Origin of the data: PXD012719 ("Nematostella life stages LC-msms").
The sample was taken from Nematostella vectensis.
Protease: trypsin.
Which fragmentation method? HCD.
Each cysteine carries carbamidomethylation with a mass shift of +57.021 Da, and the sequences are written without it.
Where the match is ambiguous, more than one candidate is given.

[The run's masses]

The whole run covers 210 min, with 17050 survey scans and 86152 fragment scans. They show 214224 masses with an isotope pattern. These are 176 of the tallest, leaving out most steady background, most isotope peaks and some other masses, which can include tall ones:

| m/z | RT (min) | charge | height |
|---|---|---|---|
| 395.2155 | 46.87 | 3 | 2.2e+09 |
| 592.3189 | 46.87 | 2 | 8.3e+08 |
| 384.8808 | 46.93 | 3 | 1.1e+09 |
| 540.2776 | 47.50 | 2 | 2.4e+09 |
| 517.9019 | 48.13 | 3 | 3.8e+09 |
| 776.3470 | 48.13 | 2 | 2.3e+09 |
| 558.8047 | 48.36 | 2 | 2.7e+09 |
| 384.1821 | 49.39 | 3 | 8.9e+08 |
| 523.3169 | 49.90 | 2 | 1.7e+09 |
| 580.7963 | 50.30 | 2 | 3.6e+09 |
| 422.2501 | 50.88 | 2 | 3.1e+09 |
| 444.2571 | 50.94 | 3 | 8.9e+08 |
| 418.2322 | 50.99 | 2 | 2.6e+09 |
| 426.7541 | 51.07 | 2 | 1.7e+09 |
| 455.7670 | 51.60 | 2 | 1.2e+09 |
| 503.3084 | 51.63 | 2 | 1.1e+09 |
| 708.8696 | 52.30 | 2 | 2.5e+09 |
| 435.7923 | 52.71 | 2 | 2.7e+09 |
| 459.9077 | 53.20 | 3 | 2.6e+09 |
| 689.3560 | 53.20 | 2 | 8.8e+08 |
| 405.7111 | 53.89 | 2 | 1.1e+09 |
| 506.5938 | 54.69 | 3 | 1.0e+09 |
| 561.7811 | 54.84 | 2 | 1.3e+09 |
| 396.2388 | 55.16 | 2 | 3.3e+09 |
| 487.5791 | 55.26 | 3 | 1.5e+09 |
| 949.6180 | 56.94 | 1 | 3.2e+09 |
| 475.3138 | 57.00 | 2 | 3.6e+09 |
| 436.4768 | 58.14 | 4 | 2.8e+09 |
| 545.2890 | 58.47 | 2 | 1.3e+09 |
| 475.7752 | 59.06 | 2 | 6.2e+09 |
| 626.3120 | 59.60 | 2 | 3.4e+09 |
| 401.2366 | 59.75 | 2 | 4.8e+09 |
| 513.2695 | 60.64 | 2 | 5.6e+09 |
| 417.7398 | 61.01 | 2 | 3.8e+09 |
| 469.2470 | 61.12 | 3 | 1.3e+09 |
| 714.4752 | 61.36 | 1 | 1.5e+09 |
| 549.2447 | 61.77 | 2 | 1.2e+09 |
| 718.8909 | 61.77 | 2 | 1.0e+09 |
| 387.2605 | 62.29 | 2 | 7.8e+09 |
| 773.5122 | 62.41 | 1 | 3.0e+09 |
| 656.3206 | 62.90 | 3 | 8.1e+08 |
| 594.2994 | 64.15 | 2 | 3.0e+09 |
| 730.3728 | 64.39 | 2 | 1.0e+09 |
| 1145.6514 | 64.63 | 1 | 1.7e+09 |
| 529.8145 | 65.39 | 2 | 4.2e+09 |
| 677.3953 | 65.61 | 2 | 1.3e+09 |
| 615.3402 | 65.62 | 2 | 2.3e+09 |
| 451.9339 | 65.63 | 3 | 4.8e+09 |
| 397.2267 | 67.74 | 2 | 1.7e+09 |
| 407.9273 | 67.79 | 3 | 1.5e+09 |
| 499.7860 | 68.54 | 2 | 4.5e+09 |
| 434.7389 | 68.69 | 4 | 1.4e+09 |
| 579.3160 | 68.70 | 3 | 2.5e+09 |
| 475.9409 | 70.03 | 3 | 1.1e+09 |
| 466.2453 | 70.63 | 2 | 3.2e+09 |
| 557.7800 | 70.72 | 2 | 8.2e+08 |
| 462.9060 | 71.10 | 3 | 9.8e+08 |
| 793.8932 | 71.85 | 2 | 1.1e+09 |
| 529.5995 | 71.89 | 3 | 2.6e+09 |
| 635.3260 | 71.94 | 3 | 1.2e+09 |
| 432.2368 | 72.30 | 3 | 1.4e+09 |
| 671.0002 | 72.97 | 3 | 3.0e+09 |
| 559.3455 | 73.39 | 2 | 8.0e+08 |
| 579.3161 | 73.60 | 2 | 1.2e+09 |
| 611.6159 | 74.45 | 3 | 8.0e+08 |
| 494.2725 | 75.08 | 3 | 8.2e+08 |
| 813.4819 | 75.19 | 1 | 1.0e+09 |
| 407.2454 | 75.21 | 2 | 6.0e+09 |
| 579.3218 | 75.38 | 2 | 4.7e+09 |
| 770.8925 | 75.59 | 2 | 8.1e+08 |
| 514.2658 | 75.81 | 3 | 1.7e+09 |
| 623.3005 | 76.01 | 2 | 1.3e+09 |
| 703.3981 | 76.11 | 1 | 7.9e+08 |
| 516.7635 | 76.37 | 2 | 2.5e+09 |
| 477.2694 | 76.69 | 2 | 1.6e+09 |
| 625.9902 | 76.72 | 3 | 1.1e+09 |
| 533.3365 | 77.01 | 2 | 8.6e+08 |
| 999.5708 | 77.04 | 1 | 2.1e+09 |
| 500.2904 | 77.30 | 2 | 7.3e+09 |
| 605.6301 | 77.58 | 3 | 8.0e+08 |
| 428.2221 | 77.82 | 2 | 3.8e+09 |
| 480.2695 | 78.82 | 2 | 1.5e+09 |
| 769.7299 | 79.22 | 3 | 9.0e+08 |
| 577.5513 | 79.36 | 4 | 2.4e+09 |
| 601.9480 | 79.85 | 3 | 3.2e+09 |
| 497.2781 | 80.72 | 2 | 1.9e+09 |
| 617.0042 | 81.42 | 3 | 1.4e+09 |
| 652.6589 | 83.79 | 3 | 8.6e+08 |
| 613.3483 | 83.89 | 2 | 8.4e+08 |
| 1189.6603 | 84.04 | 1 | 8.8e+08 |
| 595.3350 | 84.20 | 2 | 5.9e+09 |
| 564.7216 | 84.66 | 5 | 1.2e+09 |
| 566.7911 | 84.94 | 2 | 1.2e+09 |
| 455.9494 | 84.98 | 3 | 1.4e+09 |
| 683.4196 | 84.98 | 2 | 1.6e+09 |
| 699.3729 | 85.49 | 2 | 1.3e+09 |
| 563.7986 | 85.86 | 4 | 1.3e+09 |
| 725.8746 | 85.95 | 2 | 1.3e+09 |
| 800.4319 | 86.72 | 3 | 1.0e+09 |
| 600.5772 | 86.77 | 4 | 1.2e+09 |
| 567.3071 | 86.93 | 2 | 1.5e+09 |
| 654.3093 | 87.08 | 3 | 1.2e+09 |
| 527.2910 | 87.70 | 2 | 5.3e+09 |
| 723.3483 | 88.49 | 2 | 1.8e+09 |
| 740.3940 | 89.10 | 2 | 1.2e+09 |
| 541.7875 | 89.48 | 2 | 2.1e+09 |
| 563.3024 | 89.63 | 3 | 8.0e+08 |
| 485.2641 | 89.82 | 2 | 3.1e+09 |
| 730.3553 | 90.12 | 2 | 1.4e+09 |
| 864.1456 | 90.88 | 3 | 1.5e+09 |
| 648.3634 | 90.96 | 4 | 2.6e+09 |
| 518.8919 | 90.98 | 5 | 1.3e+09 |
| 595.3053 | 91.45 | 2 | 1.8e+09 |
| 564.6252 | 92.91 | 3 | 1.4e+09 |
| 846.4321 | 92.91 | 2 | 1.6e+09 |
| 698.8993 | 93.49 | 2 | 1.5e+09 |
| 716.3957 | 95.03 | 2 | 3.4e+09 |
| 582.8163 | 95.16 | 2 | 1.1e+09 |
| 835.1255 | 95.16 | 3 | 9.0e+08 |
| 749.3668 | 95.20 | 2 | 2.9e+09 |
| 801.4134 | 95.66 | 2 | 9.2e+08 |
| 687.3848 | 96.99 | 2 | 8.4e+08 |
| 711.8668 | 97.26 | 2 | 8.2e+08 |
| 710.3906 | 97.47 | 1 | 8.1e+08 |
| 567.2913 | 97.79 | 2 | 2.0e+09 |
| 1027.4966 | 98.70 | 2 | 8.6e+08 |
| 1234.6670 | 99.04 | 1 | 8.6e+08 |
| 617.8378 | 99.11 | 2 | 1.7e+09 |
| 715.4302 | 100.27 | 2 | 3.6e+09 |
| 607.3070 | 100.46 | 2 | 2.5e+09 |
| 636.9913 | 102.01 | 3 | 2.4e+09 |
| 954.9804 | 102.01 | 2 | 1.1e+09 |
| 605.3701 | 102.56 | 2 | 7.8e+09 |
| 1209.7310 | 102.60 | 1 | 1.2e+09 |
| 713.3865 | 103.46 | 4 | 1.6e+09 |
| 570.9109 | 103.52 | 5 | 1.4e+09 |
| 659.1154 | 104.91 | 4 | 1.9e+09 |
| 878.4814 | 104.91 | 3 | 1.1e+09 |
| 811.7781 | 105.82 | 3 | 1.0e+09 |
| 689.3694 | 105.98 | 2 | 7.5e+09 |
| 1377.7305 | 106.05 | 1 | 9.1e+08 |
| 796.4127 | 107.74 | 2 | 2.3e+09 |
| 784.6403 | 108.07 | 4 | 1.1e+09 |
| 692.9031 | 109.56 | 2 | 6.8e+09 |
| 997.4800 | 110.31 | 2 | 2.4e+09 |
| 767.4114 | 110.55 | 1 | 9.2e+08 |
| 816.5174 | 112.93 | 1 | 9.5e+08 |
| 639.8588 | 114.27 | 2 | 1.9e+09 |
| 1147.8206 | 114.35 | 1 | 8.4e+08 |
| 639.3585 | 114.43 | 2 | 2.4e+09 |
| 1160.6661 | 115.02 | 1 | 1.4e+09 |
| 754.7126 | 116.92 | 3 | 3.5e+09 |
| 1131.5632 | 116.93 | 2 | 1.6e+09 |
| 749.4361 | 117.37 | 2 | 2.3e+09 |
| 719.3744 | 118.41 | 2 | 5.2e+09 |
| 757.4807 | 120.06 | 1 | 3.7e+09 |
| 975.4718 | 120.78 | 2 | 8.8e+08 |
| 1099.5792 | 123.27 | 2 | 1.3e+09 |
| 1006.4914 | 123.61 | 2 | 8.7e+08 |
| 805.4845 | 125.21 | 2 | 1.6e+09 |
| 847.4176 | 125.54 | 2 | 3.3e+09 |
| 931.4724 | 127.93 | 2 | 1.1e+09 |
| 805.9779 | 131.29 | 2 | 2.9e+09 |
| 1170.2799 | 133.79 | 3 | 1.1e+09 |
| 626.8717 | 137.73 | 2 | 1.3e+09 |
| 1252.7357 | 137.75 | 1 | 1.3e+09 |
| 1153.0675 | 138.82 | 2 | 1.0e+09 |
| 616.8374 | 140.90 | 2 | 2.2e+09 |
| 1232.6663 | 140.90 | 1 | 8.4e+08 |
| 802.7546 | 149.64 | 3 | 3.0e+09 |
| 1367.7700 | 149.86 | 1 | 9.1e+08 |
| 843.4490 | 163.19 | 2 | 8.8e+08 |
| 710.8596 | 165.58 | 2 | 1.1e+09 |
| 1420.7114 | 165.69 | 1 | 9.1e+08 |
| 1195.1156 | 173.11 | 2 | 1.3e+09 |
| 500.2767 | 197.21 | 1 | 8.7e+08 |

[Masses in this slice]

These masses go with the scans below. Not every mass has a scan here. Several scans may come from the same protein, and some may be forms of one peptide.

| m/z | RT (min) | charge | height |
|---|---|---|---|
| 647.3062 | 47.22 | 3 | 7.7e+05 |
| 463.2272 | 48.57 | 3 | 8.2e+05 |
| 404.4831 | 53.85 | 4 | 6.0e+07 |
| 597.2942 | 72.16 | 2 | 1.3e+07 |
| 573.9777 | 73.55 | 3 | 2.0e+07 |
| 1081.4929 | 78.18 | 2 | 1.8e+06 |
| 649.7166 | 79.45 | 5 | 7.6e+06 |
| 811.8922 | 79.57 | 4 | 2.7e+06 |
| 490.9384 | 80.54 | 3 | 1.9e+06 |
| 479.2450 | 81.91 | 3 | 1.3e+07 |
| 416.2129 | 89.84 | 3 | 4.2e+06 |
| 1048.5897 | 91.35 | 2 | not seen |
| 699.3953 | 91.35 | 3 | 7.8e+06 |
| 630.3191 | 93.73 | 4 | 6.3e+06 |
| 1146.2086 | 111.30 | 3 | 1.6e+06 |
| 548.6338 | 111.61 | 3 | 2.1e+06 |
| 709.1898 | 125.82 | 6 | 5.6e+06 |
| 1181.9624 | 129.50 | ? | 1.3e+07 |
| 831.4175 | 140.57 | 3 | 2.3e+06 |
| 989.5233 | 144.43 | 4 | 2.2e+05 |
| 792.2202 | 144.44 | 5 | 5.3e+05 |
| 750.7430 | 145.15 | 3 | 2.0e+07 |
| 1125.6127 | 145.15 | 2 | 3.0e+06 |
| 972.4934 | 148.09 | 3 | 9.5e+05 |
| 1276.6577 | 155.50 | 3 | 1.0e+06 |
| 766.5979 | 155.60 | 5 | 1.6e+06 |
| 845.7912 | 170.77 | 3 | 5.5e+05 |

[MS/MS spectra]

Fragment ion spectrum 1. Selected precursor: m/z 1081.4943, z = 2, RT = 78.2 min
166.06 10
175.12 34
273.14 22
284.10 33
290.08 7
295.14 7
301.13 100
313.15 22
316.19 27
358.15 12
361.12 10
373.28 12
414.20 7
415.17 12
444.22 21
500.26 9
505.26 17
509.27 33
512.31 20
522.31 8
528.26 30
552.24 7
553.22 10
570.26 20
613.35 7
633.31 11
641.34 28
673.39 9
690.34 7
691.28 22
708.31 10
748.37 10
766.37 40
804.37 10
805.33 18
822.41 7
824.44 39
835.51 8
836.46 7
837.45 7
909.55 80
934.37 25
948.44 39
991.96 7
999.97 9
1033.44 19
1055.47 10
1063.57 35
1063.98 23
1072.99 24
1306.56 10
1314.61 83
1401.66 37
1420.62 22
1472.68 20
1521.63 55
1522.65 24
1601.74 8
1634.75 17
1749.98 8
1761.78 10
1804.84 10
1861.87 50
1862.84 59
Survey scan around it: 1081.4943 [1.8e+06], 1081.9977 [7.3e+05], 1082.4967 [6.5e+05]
Call: VTSLCEASPALVENCSPGDR, near certain
Assignments: 175.12: y1, 361.12: CEA internal, 444.22: y4, 691.28: y6, 805.33: y7, 934.37: y8, 1033.44: y9, 1072.99: p-NH3++, 1314.61: y12, 1401.66: y13, 1472.68: y14, 1601.74: y15, 1761.78: y16

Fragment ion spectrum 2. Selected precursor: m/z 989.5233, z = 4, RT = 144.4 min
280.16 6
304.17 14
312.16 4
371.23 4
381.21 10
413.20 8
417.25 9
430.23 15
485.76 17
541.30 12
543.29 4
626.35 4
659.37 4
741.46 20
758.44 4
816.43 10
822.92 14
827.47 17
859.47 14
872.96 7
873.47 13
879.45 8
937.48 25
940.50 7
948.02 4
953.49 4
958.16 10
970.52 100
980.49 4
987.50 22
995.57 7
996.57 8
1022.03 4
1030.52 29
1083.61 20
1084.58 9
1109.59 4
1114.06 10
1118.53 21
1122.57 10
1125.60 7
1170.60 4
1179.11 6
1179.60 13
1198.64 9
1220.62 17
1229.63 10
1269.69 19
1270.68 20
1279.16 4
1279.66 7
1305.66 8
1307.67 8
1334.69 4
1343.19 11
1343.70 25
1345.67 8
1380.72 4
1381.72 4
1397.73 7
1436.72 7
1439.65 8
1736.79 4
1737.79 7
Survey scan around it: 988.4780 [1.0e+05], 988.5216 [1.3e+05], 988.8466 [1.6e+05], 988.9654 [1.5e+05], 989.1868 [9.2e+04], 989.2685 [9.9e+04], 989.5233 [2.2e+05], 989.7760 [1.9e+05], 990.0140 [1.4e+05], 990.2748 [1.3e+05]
Call: KNTPFLYDLVMTHALEWPSLTVQWLPDVTKPEGK at M+1, very likely
Assignments: 312.16: PDV internal, 413.20: y4-NH3, 430.23: y4, 485.76: y9++, 541.30: y5-NH3, 626.35: PSLTVQ internal, 659.37: y6, 758.44: y7, 872.96: b15++, 873.47: y8, 937.48: b16++, 948.02: y17++, 953.49: y9-NH3, 970.52: y9, 1030.52: b17++, 1083.61: y10, 1114.06: b19-NH3++, 1122.57: b19++, 1170.60: b20-NH3++, 1179.11: b20++, 1220.62: b21-H2O++, 1229.63: b21++, 1269.69: y11, 1279.16: b22++, 1279.66: b22++ iso1, 1305.66: b11-NH3, 1334.69: b23-NH3++, 1343.19: b23++, 1343.70: b23++ iso1, 1380.72: y12-NH3, 1381.72: y12-NH3 iso1, 1397.73: y12

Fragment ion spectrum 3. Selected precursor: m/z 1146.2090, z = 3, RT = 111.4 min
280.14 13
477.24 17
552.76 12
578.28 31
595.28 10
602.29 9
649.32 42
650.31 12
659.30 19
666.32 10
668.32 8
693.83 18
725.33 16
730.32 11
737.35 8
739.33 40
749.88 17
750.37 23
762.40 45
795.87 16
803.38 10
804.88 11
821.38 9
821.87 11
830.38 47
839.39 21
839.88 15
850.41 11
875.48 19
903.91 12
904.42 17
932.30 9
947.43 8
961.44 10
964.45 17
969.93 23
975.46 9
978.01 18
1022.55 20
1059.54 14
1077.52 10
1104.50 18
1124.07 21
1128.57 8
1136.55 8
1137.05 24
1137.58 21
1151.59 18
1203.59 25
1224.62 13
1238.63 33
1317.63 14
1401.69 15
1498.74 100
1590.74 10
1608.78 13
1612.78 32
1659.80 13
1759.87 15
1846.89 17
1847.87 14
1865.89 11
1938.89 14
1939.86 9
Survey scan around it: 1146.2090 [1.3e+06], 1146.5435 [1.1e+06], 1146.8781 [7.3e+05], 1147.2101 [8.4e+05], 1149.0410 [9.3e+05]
Call: AAHTVDAHTAEVNCLSFNPYSEFILATGSADK, near certain
Assignments: 280.14: b3, 477.24: y5, 552.76: b11++, 578.28: y6, 595.28: b6, 602.29: b12++, 649.32: y7, 650.31: b13-H2O++, 659.30: b13++, 666.32: b7, 730.32: b14-H2O++, 737.35: PYSEFI internal, 739.33: b14++, 749.88: y14++, 762.40: y8, 795.87: b15++, 803.38: b8, 830.38: b16-H2O++, 839.39: b16++, 875.48: y9, 903.91: b17-H2O++, 904.42: b9, 961.44: b18-NH3++, 969.93: b18++, 975.46: b10, 1022.55: y10, 1104.50: b11, 1151.59: y11, 1203.59: b12, 1238.63: y12, 1317.63: b13, 1401.69: y13, 1498.74: y14, 1590.74: b15, 1612.78: y15, 1759.87: y16, 1846.89: y17, 1938.89: b18

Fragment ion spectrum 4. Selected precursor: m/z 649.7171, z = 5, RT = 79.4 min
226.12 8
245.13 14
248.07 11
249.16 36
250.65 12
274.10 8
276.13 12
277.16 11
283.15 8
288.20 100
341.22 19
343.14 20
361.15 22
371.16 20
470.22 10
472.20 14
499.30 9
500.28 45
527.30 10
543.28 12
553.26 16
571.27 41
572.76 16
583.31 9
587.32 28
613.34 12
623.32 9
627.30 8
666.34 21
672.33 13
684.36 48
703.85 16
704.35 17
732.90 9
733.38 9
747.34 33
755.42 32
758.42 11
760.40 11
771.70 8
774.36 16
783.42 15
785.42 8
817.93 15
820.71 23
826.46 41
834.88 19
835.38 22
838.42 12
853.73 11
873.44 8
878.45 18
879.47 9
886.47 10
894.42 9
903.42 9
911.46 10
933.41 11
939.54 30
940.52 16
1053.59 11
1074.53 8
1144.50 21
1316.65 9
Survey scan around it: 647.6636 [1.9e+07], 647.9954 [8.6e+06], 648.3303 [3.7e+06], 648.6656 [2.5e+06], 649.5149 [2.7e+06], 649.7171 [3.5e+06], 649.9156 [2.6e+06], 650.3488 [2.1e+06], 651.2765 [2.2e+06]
Call: TPSADVLVFDYTKHPSKPDPNGECSPDLR at M+2, very likely
Assignments: 248.07: CS internal, 250.65: y4++, 274.10: SAD internal, 288.20: y2, 371.16: PSAD internal, 470.22: PSADV internal, 472.20: b5, 500.28: y4, 543.28: a6, 553.26: b6-H2O, 571.27: b6, 572.76: y10++, 583.31: PSADVL internal, 587.32: y5, 666.34: b7-H2O, 684.36: b7, 747.34: y6, 771.70: y20+++, 783.42: b8, 820.71: y21+++, 834.88: y15++, 835.38: y15++ iso1, 853.73: y22+++, 894.42: y16-H2O++, 903.42: y16++, 933.41: y8, 1144.50: y10

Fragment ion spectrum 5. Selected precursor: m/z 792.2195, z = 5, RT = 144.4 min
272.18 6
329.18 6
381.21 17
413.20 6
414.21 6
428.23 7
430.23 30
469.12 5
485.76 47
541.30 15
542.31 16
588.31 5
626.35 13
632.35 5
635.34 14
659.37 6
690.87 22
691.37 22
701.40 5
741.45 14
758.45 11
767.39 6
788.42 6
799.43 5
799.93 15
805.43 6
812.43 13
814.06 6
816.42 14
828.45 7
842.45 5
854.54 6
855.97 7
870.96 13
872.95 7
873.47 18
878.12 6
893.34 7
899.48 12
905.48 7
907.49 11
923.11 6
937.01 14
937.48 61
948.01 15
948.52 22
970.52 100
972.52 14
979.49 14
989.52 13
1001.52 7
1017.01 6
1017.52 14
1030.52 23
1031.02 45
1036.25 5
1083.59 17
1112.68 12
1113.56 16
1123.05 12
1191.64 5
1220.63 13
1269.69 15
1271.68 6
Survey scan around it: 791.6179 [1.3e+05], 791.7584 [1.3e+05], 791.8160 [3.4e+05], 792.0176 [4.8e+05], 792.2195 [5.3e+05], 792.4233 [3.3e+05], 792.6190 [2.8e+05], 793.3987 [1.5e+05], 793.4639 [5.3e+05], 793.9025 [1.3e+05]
Call: KNTPFLYDLVMTHALEWPSLTVQWLPDVTKPEGK at M+3, near certain
Assignments: 329.18: TVQ internal, 413.20: y4-NH3, 414.21: VQW internal, 428.23: y8-H2O++, 430.23: y4, 485.76: y9++, 541.30: y5-NH3, 542.31: y10++, 588.31: b5, 626.35: PSLTVQ internal, 632.35: y17+++, 635.34: y11++, 659.37: y6, 690.87: y12-NH3++, 691.37: y12-NH3++ iso1, 701.40: b6, 758.45: y7, 799.43: y14++, 799.93: y14++ iso1, 816.42: b14++, 855.97: y15++, 872.95: b15++, 873.47: y8, 878.12: y23+++, 899.48: y16++, 937.48: b16++, 948.01: y17++, 948.52: y17++ iso1, 970.52: y9, 979.49: b8, 1030.52: b17++, 1031.02: b17++ iso1, 1083.59: y10, 1113.56: b19-H2O++, 1191.64: b10, 1220.63: b21-H2O++, 1269.69: y11

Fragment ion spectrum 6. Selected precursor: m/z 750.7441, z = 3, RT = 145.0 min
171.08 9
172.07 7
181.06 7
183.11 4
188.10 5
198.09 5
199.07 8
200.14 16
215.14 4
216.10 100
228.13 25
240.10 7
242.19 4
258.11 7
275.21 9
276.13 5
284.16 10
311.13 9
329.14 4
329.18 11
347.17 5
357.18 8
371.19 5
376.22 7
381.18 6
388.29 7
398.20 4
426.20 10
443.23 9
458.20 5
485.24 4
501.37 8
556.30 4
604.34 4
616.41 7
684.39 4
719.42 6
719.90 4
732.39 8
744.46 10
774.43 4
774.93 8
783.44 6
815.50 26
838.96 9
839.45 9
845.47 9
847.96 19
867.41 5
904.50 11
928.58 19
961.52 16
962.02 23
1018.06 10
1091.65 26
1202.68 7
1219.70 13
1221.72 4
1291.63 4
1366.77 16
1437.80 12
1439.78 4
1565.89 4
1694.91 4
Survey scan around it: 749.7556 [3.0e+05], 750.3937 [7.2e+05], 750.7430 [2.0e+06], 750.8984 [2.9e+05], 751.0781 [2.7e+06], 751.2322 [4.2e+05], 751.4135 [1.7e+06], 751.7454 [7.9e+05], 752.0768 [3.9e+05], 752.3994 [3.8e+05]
Call: TNINIEQAFQYLAQDILKK, near certain
Assignments: 188.10: a2, 198.09: b2-H2O, 199.07: b2-NH3, 200.14: NI-CO internal, 216.10: b2, 228.13: NI internal, 240.10: EQ-H2O internal, 242.19: LK internal, 258.11: EQ internal, 275.21: y2, 276.13: FQ internal, 311.13: EQA-H2O internal, 329.14: EQA internal, 329.18: b3, 347.17: QAF internal, 357.18: NIE internal, 371.19: IEQ internal, 388.29: y3, 426.20: b4-NH3, 443.23: b4, 485.24: NIEQ internal, 501.37: y4, 556.30: b5, 616.41: y5, 719.42: y12++, 744.46: y6, 774.43: y13-H2O++, 774.93: y13-NH3++, 783.44: y13++, 815.50: y7, 838.96: y14-H2O++, 839.45: y14-NH3++, 847.96: y14++, 867.41: b8-NH3, 904.50: y15++, 928.58: y8, 961.52: y16++, 962.02: y16++ iso1, 1018.06: y17++, 1091.65: y9, 1202.68: y10-NH3, 1219.70: y10, 1366.77: y11, 1437.80: y12, 1694.91: y14
Another precursor seems to contribute: VKFFPEDVAEELIQEVTQK, 3+, precursor 750.39. Ions: 376.22: y3, 732.39: y6, 845.47: y7, 1291.63: b11

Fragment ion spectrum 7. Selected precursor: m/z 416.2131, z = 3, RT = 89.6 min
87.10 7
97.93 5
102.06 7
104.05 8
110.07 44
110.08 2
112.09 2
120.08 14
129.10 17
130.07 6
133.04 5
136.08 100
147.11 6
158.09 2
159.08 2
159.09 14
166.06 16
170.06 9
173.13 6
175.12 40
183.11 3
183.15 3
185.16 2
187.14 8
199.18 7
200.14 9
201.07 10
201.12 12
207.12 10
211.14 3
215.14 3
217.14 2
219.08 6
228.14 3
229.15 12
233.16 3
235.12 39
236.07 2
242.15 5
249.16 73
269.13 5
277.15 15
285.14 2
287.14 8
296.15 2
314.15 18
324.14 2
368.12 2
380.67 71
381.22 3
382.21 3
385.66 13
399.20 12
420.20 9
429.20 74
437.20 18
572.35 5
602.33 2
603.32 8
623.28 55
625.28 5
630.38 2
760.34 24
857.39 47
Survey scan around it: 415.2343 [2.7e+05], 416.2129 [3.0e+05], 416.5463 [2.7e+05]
Call: IYLPHWMMR, near certain
Assignments: 104.05: imm. M, 110.07: imm. H, 112.09: imm. R-NH3, 136.08: imm. Y, 158.09: y1-NH3, 159.09: imm. W, 175.12: y1, 183.15: LP-CO internal, 207.12: PH-CO internal, 211.14: LP internal, 235.12: PH internal, 249.16: a2, 277.15: b2, 296.15: HW-CO internal, 324.14: HW internal, 380.67: y5++, 429.20: y6++, 437.20: y3, 623.28: y4, 760.34: y5, 857.39: y6

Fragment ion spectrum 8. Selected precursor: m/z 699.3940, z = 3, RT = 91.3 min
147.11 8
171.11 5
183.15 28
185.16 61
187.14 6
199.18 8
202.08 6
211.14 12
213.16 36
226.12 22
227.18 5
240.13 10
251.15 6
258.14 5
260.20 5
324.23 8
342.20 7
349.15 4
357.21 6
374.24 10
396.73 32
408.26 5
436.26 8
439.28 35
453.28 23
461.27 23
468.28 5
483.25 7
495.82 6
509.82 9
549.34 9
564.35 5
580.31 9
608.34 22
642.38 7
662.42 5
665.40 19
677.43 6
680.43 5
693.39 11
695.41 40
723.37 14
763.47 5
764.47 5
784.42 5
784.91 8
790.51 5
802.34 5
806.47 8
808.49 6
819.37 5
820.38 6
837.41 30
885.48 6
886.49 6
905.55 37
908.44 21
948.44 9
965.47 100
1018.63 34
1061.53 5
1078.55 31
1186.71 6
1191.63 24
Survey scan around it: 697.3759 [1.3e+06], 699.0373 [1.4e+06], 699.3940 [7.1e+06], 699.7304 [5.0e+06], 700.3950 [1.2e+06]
Call: LVEKPQPILLGANDFSNIK, near certain
Assignments: 147.11: y1, 171.11: LG internal, 183.15: PI-CO internal, 185.16: a2, 199.18: IL-CO internal, 202.08: SN internal, 211.14: PI internal, 213.16: b2, 226.12: PQ internal, 227.18: IL internal, 240.13: EK-H2O internal, 258.14: EK internal, 260.20: y2, 324.23: PIL internal, 342.20: b3, 349.15: FSN internal, 357.21: y3-NH3, 374.24: y3, 396.73: b7++, 436.26: PQPI internal, 453.28: b8++, 461.27: y4, 483.25: EKPQ internal, 509.82: b9++, 549.34: b5-H2O, 608.34: y5, 662.42: PQPILL internal, 693.39: p-H2O+++, 695.41: b6, 723.37: y6, 820.38: y7-NH3, 837.41: y7, 905.55: b8, 908.44: y8, 948.44: y9-NH3, 965.47: y9, 1018.63: b9, 1061.53: y10-NH3, 1078.55: y10, 1191.63: y11

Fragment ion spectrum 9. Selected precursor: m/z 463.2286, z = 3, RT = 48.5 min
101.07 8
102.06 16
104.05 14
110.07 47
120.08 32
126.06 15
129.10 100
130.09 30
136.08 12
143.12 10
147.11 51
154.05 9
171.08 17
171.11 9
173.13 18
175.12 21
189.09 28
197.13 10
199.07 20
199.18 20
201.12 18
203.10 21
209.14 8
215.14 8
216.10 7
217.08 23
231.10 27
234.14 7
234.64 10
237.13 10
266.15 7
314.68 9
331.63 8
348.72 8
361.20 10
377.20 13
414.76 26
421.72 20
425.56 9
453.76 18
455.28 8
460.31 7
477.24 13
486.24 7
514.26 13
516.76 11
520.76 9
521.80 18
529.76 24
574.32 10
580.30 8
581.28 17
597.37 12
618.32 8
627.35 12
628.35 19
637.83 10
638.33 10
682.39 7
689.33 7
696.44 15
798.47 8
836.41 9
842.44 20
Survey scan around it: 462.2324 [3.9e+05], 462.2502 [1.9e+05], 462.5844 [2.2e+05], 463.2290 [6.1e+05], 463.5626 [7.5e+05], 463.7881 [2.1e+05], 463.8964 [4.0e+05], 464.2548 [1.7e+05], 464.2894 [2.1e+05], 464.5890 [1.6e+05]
Call: ESLSESQLHTEK, near certain
Assignments: 101.07: imm. Q, 102.06: a1, 110.07: imm. H, 129.10: y1-H2O, 130.09: y1-NH3, 147.11: y1, 189.09: a2, 199.07: b2-H2O, 217.08: b2, 377.20: y3, 421.72: y7++, 477.24: y8-H2O++, 486.24: y8++, 514.26: y4, 520.76: y9-H2O++, 529.76: y9++, 627.35: y5, 842.44: y7

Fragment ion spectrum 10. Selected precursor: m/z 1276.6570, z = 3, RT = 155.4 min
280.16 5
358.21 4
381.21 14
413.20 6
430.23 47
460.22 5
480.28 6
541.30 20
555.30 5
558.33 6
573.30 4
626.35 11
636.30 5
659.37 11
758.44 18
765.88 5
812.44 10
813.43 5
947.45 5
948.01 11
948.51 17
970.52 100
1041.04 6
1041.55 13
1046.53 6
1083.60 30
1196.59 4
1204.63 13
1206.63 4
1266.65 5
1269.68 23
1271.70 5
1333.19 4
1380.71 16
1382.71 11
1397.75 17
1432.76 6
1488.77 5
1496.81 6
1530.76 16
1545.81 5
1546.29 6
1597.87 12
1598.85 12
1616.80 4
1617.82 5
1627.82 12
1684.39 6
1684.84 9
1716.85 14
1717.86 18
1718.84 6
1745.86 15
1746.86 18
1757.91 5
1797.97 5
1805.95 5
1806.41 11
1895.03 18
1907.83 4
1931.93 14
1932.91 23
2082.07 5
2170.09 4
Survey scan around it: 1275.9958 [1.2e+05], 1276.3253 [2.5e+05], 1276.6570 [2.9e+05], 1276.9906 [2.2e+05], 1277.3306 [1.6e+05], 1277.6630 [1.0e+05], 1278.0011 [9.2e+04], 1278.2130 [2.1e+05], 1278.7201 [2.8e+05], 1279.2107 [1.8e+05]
Call: NTPFLYDLVMTHALEWPSLTVQWLPDVTKPEGK at M+2, very likely; else NTPFLYDLVMTHALEWPSLTVQ(+0.98)WLPDVTKPEGK at M+1, long shot
Assignments, assuming the first: 358.21: PFL internal, 413.20: y4-NH3, 430.23: y4, 460.22: b4, 541.30: y5-NH3, 555.30: b5-H2O, 558.33: y5, 573.30: b5, 626.35: y11-H2O++, 636.30: PFLYD internal, 659.37: y6, 758.44: y7, 947.45: b8-NH3, 948.01: y17++, 948.51: y17++ iso1, 970.52: y9, 1041.04: y18++, 1041.55: y18++ iso1, 1046.53: b9-NH3, 1083.60: y10, 1269.68: y11, 1380.71: y12-NH3, 1397.75: y12, 1496.81: y13, 1545.81: y27++, 1597.87: y14, 1616.80: b14, 1717.86: a15, 1745.86: b15, 1746.86: b15 iso1, 1797.97: y16, 1805.95: y31++, 1895.03: y17, 1931.93: b16

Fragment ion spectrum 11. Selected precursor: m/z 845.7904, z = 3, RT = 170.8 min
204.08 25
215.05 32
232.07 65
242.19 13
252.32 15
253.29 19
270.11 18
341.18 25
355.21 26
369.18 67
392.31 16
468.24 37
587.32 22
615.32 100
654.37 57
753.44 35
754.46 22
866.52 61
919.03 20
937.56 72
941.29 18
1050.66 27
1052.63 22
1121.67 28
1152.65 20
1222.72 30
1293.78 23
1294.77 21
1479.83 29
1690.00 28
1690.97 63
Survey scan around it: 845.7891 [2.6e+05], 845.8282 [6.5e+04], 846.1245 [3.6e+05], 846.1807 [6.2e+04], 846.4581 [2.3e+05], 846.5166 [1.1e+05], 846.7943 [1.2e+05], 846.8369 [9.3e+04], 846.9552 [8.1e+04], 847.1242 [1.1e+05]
Call: ACPDGVVFPLWATALALVWLHAK, near certain
Assignments: 204.08: a2, 232.07: b2, 270.11: PDG internal, 355.21: y3, 369.18: PDGV internal, 468.24: PDGVV internal, 615.32: PDGVVF internal, 654.37: y5, 753.44: y6, 866.52: y7, 919.03: y16++, 937.56: y8, 1050.66: y9, 1121.67: y10, 1152.65: y21++, 1222.72: y11, 1293.78: y12, 1479.83: y13, 1690.00: y15

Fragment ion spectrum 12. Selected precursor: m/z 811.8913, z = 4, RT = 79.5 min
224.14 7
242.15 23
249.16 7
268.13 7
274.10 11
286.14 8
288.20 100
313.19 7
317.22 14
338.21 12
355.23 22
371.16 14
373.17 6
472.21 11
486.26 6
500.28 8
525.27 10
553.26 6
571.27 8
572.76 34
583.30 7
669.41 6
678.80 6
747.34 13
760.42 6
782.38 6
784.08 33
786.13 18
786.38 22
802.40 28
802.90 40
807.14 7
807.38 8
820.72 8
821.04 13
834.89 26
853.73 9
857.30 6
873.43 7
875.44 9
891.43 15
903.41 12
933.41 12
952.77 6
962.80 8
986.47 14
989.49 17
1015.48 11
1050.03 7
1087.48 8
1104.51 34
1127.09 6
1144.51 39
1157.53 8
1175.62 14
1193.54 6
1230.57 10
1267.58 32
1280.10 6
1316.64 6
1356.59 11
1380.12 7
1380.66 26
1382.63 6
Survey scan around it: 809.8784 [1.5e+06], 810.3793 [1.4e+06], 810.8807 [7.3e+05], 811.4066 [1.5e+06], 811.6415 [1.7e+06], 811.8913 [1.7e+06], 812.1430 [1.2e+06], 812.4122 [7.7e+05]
Call: TPSADVLVFDYTKHPSKPDPNGECSPDLR at M+2, near certain
Assignments: 268.13: b3-H2O, 274.10: SAD internal, 286.14: b3, 288.20: y2, 313.19: PSK internal, 371.16: PSAD internal, 373.17: SADV internal, 472.21: b5, 500.28: y4, 525.27: PSKPD internal, 553.26: b6-H2O, 571.27: b6, 572.76: y10++, 678.80: y12++, 747.34: y6, 786.13: y28++++, 786.38: y28++++ iso1, 807.14: p-NH3++++, 807.38: p-NH3++++ iso1, 820.72: y21+++, 821.04: y21+++ iso1, 834.89: y15++, 853.73: y22+++, 891.43: y23+++, 903.41: y16++, 933.41: y8, 962.80: y25+++, 986.47: y26+++, 1015.48: y27+++, 1050.03: b19++, 1144.51: y10, 1230.57: y21++, 1280.10: y22++, 1356.59: y12

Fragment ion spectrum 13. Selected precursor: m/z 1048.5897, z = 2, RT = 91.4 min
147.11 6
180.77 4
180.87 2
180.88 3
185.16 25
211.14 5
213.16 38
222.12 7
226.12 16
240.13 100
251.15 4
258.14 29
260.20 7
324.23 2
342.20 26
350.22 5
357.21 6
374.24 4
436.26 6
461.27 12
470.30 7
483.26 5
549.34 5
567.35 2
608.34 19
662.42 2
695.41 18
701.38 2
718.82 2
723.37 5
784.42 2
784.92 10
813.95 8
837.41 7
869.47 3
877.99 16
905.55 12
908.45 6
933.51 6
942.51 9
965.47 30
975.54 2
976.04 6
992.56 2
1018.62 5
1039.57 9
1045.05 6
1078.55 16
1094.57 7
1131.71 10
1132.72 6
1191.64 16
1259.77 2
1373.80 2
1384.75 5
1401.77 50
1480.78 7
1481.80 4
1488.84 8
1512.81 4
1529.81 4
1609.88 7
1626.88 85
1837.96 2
The same neutral mass as scan 8, at another charge and at about the same time. The peaks in common include that scan's y4, y5, y6, y7, y8, y9, y10 and y11.
Call: LVEKPQPILLGANDFSNIK, near certain
Assignments: 147.11: y1, 185.16: a2, 211.14: PI internal, 213.16: b2, 226.12: PQ internal, 240.13: EK-H2O internal, 258.14: EK internal, 260.20: y2, 324.23: PIL internal, 342.20: b3, 357.21: y3-NH3, 374.24: y3, 436.26: PQPI internal, 461.27: y4, 470.30: b4, 483.26: EKPQ internal, 549.34: b5-H2O, 567.35: b5, 608.34: y5, 662.42: PQPILL internal, 695.41: b6, 701.38: y13++, 723.37: y6, 813.95: y15++, 837.41: y7, 869.47: y16-NH3++, 877.99: y16++, 905.55: b8, 908.45: y8, 933.51: y17-H2O++, 942.51: y17++, 965.47: y9, 975.54: b18++, 1018.62: b9, 1039.57: p-H2O++, 1078.55: y10, 1131.71: b10, 1191.64: y11, 1259.77: b12, 1373.80: b13, 1384.75: y13-NH3, 1401.77: y13, 1488.84: b14, 1512.81: y14-NH3, 1626.88: y15

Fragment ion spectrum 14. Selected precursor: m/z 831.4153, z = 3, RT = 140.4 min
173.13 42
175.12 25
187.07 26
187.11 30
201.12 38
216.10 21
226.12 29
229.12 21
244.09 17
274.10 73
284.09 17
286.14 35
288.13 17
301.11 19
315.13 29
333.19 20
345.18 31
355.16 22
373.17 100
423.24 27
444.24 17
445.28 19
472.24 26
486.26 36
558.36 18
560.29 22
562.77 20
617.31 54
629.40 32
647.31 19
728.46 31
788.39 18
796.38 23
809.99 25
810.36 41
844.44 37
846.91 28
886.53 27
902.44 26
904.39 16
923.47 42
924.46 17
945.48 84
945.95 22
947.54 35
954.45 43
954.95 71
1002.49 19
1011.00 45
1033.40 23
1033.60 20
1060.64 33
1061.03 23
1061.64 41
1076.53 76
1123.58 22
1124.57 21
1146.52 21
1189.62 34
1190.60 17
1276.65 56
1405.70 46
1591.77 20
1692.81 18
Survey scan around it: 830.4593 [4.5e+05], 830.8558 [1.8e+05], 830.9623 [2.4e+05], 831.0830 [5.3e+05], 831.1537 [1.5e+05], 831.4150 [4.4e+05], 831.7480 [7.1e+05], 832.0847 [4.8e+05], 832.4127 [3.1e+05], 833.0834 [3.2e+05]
Call: VSGEVLSQTWESLMTNLGHTFR, near certain
Assignments: 173.13: LS-CO internal, 175.12: y1, 187.07: GE internal, 187.11: b2, 201.12: LS internal, 216.10: SQ internal, 226.12: b3-H2O, 229.12: EV internal, 274.10: SGE internal, 286.14: GEV internal, 288.13: TW internal, 345.18: a4, 355.16: b4-H2O, 373.17: b4, 423.24: y3, 444.24: a5, 472.24: b5, 560.29: y4, 617.31: y5, 796.38: y13++, 844.44: y7, 846.91: y14++, 902.44: y15-NH3++, 945.48: y8, 945.95: y16-NH3++, 954.45: y16++, 954.95: y16++ iso1, 1002.49: y17-NH3++, 1011.00: y17++, 1076.53: y9, 1189.62: y10, 1276.65: y11, 1405.70: y12, 1591.77: y13, 1692.81: y14

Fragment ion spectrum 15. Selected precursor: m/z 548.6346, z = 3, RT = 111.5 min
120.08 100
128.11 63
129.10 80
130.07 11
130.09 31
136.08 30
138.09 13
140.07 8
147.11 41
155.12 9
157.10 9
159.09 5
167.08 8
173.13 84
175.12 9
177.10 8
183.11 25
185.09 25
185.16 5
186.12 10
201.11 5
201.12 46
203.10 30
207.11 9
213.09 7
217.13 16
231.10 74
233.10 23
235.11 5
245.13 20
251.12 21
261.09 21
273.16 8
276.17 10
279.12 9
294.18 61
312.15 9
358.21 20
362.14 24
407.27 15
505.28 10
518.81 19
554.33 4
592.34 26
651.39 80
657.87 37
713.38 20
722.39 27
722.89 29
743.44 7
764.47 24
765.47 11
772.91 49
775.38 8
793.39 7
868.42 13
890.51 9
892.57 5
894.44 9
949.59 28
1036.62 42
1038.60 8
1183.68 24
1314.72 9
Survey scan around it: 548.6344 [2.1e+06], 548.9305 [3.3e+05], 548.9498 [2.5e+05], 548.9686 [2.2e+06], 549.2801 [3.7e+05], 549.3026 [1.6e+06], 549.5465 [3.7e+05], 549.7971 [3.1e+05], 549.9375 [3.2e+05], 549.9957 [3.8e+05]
Call: VTEMFSGKLPFLFK, near certain
Assignments: 120.08: imm. F, 129.10: y1-H2O, 130.09: y1-NH3, 147.11: y1, 173.13: a2, 183.11: b2-H2O, 186.12: GK internal, 201.12: b2, 203.10: TE-CO internal, 207.11: FS-CO internal, 213.09: TE-H2O internal, 217.13: PF-CO internal, 231.10: TE internal, 233.10: EM-CO internal, 235.11: FS internal, 245.13: PF internal, 251.12: MF-CO internal, 261.09: EM internal, 273.16: SGK internal, 276.17: y2-H2O, 279.12: MF internal, 294.18: y2, 312.15: b3-H2O, 358.21: LPF internal, 362.14: TEM internal, 407.27: y3, 505.28: PFLF internal, 518.81: y9++, 554.33: y4, 592.34: y10++, 651.39: y5, 657.87: y11++, 713.38: y12-H2O++, 722.39: y12++, 722.89: y12++ iso1, 764.47: y6, 772.91: y13++, 892.57: y7, 949.59: y8, 1036.62: y9, 1183.68: y10, 1314.72: y11

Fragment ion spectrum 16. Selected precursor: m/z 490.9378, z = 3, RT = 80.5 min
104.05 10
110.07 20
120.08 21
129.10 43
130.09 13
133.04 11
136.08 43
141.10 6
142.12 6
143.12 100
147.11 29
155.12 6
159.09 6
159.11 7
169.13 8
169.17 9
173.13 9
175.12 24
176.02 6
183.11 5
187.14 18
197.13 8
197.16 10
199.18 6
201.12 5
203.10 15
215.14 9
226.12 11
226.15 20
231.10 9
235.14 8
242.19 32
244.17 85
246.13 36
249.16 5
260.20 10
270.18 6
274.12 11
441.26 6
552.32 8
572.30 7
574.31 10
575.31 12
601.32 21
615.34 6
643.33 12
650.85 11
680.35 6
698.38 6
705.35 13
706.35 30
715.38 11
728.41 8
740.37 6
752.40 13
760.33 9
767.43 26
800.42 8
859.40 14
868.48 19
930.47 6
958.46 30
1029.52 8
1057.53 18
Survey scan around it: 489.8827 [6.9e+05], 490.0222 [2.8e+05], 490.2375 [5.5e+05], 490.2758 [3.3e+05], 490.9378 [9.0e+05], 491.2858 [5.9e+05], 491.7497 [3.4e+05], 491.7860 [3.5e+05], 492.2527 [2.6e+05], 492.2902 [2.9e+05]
Call: RNAVMAIYTIYR, likely
Assignments: 104.05: imm. M, 136.08: imm. Y, 175.12: y1, 441.26: b4, 552.32: y4, 572.30: b5, 615.34: a6, 643.33: b6, 715.38: y5

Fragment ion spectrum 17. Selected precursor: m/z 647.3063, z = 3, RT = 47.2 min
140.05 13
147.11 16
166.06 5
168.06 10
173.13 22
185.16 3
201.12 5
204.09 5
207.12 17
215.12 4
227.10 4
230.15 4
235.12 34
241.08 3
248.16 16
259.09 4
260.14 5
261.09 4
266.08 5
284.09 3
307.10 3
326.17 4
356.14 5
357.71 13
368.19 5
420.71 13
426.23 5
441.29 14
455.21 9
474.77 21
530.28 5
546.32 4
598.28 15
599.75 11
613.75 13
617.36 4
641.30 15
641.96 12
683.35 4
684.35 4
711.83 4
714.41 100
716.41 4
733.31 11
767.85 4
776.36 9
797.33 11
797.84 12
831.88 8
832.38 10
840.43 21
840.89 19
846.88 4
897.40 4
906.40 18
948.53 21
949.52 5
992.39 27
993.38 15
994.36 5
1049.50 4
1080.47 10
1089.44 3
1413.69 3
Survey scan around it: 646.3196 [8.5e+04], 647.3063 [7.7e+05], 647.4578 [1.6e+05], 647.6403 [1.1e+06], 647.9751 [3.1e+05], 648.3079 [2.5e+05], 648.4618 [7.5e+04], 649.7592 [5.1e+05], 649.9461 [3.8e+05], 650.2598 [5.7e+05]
Call: KMEEESEEPHPAAQVTK, near certain
Assignments: 147.11: y1, 173.13: VT-CO internal, 201.12: VT internal, 207.12: PH-CO internal, 227.10: EP internal, 230.15: y2-H2O, 235.12: PH internal, 241.08: EE-H2O internal, 248.16: y2, 259.09: EE internal, 260.14: b2, 261.09: ME internal, 356.14: EEP internal, 357.71: y7++, 368.19: PAAQ internal, 426.23: y8++, 474.77: y9++, 530.28: y10-H2O++, 546.32: y5, 613.75: b10++, 617.36: y6, 641.30: p-H2O+++, 711.83: y13++, 714.41: y7, 733.31: b13++, 767.85: y14-NH3++, 776.36: y14++, 797.33: b14++, 797.84: b14++ iso1, 831.88: y15-H2O++, 832.38: y15-NH3++, 840.89: y15++, 846.88: b15++, 897.40: b16++, 906.40: y16++, 948.53: y9, 992.39: b8, 1089.44: b9

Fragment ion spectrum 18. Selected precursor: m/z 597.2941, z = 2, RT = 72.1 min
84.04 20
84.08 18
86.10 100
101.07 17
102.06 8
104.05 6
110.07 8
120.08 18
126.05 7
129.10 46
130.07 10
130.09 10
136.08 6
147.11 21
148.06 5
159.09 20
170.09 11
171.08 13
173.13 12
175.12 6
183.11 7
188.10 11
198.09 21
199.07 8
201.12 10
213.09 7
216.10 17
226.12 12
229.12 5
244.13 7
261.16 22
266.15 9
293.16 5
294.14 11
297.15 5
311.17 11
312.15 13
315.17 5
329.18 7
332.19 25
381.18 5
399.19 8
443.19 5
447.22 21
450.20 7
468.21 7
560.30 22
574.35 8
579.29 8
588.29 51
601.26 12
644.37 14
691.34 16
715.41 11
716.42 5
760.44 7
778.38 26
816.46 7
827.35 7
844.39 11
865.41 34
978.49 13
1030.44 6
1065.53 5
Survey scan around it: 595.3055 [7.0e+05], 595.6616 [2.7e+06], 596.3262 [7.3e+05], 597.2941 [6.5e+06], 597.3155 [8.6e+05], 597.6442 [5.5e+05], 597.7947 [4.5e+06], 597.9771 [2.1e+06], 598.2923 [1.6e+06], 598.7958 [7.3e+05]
Call: QSLSSMLDANK, near certain
Assignments: 84.04: imm. Q-NH3, 84.08: imm. K-NH3, 86.10: imm. L/I, 101.07: a1, 104.05: imm. M, 129.10: y1-H2O, 130.09: y1-NH3, 147.11: y1, 173.13: SL-CO internal, 183.11: SL-H2O internal, 188.10: a2, 198.09: b2-H2O, 199.07: b2-NH3, 201.12: SL internal, 216.10: b2, 229.12: LD internal, 244.13: y2-NH3, 261.16: y2, 311.17: b3-H2O, 312.15: b3-NH3, 315.17: y3-NH3, 329.18: b3, 332.19: y3, 381.18: y7-NH3++, 399.19: b4-NH3, 447.22: y4, 560.30: y5, 588.29: p-H2O++, 691.34: y6, 778.38: y7, 844.39: b8-H2O, 865.41: y8, 978.49: y9, 1030.44: b10-NH3, 1065.53: y10

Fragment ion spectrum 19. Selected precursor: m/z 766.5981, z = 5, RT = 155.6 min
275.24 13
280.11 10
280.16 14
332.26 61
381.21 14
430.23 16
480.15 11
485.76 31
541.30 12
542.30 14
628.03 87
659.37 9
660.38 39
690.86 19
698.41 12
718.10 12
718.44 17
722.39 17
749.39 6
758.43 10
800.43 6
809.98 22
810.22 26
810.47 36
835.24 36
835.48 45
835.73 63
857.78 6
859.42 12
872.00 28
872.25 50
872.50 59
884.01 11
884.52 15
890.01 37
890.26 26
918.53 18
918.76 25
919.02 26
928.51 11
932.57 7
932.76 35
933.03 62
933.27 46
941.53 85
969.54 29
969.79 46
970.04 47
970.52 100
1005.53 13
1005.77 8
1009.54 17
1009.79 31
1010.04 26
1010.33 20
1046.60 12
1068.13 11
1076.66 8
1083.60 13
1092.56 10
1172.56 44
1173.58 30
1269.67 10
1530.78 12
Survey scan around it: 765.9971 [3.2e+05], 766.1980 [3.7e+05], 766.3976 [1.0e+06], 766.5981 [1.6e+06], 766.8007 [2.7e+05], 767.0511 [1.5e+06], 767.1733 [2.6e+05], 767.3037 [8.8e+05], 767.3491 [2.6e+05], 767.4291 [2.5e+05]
Call: NTPFLYDLVMTHALEWPSLTVQWLPDVTKPEGK at M+3, toss-up; else N(+0.98)TPFLYDLVMTHALEWPSLTVQWLPDVTKPEGK at M+2, long shot
Assignments, assuming the first: 430.23: y4, 485.76: y9++, 541.30: y5-NH3, 542.30: y10++, 659.37: y6, 690.86: y12-NH3++, 758.43: y7, 970.52: y9, 1083.60: y10, 1269.67: y11

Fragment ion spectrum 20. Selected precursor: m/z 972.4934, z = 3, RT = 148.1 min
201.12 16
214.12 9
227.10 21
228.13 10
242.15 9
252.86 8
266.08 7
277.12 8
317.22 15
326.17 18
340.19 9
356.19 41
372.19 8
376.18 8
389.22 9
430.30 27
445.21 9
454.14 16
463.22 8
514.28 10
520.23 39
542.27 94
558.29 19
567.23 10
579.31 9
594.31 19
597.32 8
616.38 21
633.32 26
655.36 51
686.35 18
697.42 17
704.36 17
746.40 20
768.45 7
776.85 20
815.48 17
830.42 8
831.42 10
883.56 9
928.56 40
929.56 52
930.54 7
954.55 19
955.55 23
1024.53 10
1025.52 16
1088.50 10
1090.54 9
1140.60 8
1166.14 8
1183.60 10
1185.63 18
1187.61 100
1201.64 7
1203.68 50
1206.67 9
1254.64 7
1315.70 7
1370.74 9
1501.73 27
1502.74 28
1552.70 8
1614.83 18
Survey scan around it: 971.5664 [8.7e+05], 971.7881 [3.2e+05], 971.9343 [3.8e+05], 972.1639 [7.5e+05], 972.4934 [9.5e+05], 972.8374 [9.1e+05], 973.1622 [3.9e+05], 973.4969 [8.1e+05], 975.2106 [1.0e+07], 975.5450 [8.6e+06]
Call: EFLQSVPELASVIGEQPCALLLGSNDK at M+1, very likely
Assignments: 277.12: b2, 326.17: VPE internal, 340.19: PEL internal, 372.19: b3-H2O, 376.18: y3, 389.22: FLQ internal, 445.21: y4-H2O, 463.22: y4, 520.23: y5, 594.31: y11++, 597.32: PELASV internal, 633.32: y6, 686.35: b6-H2O, 704.36: b6, 746.40: y7, 1025.52: b9-H2O, 1183.60: b11-H2O, 1187.61: y11, 1254.64: y24-NH3++, 1501.73: y14, 1502.74: y14 iso1, 1614.83: y15

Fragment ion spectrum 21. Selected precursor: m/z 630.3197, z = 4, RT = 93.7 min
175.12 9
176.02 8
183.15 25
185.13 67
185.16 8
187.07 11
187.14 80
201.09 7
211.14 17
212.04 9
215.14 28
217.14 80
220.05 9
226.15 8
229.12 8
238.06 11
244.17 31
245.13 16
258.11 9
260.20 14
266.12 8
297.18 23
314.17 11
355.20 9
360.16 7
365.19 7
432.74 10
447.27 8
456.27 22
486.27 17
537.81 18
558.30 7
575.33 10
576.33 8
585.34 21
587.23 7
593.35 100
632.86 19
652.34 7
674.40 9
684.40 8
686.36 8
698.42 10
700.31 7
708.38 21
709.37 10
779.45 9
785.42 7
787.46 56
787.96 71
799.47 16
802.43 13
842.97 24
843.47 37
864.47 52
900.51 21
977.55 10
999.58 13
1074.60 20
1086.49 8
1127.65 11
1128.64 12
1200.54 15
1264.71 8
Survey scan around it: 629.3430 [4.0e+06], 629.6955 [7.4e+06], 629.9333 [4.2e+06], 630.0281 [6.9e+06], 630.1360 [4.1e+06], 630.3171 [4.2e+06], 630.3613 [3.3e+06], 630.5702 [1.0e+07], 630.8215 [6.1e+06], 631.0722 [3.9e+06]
Call: MLDAAEEALKNEEPIGVDPAHLR, very likely
Assignments: 175.12: y1, 217.14: a2, 245.13: b2, 258.11: DAA internal, 297.18: y5++, 314.17: EAL internal, 360.16: b3, 432.74: y8++, 537.81: y10++, 576.33: y5-NH3, 593.35: y5, 708.38: y6, 864.47: y8, 977.55: y9, 1074.60: y10

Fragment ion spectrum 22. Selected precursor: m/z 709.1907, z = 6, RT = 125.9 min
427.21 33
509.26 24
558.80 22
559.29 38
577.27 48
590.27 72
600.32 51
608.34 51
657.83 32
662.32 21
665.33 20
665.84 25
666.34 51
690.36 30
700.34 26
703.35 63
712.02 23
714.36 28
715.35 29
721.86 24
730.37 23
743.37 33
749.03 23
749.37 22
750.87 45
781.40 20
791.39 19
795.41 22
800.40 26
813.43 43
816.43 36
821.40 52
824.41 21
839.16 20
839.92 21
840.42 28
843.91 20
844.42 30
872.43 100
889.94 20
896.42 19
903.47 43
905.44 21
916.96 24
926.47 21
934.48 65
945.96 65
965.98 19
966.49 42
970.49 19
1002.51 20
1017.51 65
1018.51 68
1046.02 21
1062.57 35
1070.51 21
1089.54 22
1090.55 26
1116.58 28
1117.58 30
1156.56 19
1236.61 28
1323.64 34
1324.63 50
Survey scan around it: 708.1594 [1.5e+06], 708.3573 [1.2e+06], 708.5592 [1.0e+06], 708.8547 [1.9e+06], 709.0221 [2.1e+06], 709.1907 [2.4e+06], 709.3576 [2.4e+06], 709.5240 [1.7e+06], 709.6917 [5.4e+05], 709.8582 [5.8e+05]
Call: IFTGHSAVVEDVSWHLLHESLFGSVADDHKLMIWDTR at M+2, near certain
Assignments: 577.27: y4, 600.32: y9++, 657.83: y10++, 690.36: y5, 714.36: b7, 715.35: y11++, 750.87: y12++, 800.40: y13++, 813.43: b8, 821.40: y6, 843.91: y14++, 872.43: y15++, 889.94: b16++, 934.48: y7, 945.96: y16++, 1002.51: y17++, 1046.02: y18++, 1062.57: y8, 1156.56: b11

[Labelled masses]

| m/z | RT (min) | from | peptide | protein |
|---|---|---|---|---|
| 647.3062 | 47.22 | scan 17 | KMEEESEEPHPAAQVTK | Ubiquitin fusion degradation protein 1 homolog (A7SET4) |
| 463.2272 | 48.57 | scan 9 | ESLSESQLHTEK | FK506-binding protein 15-like domain-containing protein (A7SKD8) |
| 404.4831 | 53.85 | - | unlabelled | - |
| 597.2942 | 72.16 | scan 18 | QSLSSMLDANK | Coatomer subunit beta (A7SMS0) |
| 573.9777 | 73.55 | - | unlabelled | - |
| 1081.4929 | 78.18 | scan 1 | VTSLCEASPALVENCSPGDR | Microtubule-actin cross-linking factor 1 (A7SF35) |
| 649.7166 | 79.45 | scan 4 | TPSADVLVFDYTKHPSKPDPNGECSPDLR at M+2 | Histone-binding protein RBBP4-like N-terminal domain-containing protein (A7S2K4) |
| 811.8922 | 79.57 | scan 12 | TPSADVLVFDYTKHPSKPDPNGECSPDLR at M+2 | Histone-binding protein RBBP4-like N-terminal domain-containing protein (A7S2K4) |
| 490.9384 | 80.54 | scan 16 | RNAVMAIYTIYR (uncertain) | Coatomer subunit beta (A7SMS0), if the peptide is right |
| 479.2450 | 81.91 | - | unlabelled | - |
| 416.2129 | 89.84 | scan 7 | IYLPHWMMR | Ubiquitin fusion degradation protein 1 homolog (A7SET4) |
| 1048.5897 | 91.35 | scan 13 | LVEKPQPILLGANDFSNIK | Coatomer subunit beta (A7SMS0) |
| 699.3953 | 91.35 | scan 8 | LVEKPQPILLGANDFSNIK | Coatomer subunit beta (A7SMS0) |
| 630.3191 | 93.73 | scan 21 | MLDAAEEALKNEEPIGVDPAHLR | Microtubule-actin cross-linking factor 1 (A7SF35) |
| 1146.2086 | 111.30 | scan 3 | AAHTVDAHTAEVNCLSFNPYSEFILATGSADK | Histone-binding protein RBBP4-like N-terminal domain-containing protein (A7S2K4) |
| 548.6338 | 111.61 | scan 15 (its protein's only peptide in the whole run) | VTEMFSGKLPFLFK | Mannose-6-phosphate isomerase (A7SEE9) (rests on one peptide) |
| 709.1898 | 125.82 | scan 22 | IFTGHSAVVEDVSWHLLHESLFGSVADDHKLMIWDTR at M+2 | Histone-binding protein RBBP4-like N-terminal domain-containing protein (A7S2K4) |
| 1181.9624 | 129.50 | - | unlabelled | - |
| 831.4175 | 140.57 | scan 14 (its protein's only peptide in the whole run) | VSGEVLSQTWESLMTNLGHTFR | Cell division cycle protein 16 homolog (A7RT01) (rests on one peptide) |
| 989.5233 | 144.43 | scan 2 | KNTPFLYDLVMTHALEWPSLTVQWLPDVTKPEGK at M+1 | Histone-binding protein RBBP4-like N-terminal domain-containing protein (A7S2K4) |
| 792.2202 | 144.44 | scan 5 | KNTPFLYDLVMTHALEWPSLTVQWLPDVTKPEGK at M+3 | Histone-binding protein RBBP4-like N-terminal domain-containing protein (A7S2K4) |
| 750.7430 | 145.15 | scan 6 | TNINIEQAFQYLAQDILKK | Ras-related protein Rab-10 (A7RMA6) |
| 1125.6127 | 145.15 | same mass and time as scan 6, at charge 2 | TNINIEQAFQYLAQDILKK | Ras-related protein Rab-10 (A7RMA6) |
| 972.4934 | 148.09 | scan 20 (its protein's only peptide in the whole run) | EFLQSVPELASVIGEQPCALLLGSNDK at M+1 | Mannose-6-phosphate isomerase (A7SEE9) (rests on one peptide) |
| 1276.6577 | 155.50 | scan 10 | NTPFLYDLVMTHALEWPSLTVQWLPDVTKPEGK at M+2 | Histone-binding protein RBBP4-like N-terminal domain-containing protein (A7S2K4) |
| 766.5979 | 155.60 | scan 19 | NTPFLYDLVMTHALEWPSLTVQWLPDVTKPEGK at M+3 (uncertain) | Histone-binding protein RBBP4-like N-terminal domain-containing protein (A7S2K4), if the peptide is right |
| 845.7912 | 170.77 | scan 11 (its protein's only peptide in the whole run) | ACPDGVVFPLWATALALVWLHAK | von Willebrand factor A domain-containing protein 5A (A7RTF3) (rests on one peptide) |

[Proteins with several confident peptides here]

- Scans 1 and 21: 2 peptides of Microtubule-actin cross-linking factor 1 (NEMVEDRAFT_v1g189121, A7SF35). These scans cover residues 228-247 and 732-754 of its 1586 residues.
- Scans 2, 3, 4, 5, 10, 12 and 22: 5 peptides of Histone-binding protein RBBP4-like N-terminal domain-containing protein (NEMVEDRAFT_v1g165676, A7S2K4). These scans cover residues 11-44, 129-157, 208-244 and 251-282 of its 413 residues. Scan 19 may belong here too.
- Scans 7 and 17: 2 peptides of Ubiquitin fusion degradation protein 1 homolog (NEMVEDRAFT_v1g189007, A7SET4). These scans cover residues 86-94 and 204-220 of its 305 residues.
- Scans 8, 13 and 18: 2 peptides of Coatomer subunit beta (NEMVEDRAFT_v1g124098, A7SMS0). These scans cover residues 646-656 and 774-792 of its 961 residues. Scan 16 may belong here too.
- Scans 15 and 20: 2 peptides of Mannose-6-phosphate isomerase (NEMVEDRAFT_v1g169651, A7SEE9). These scans cover residues 34-47 and 107-133 of its 366 residues.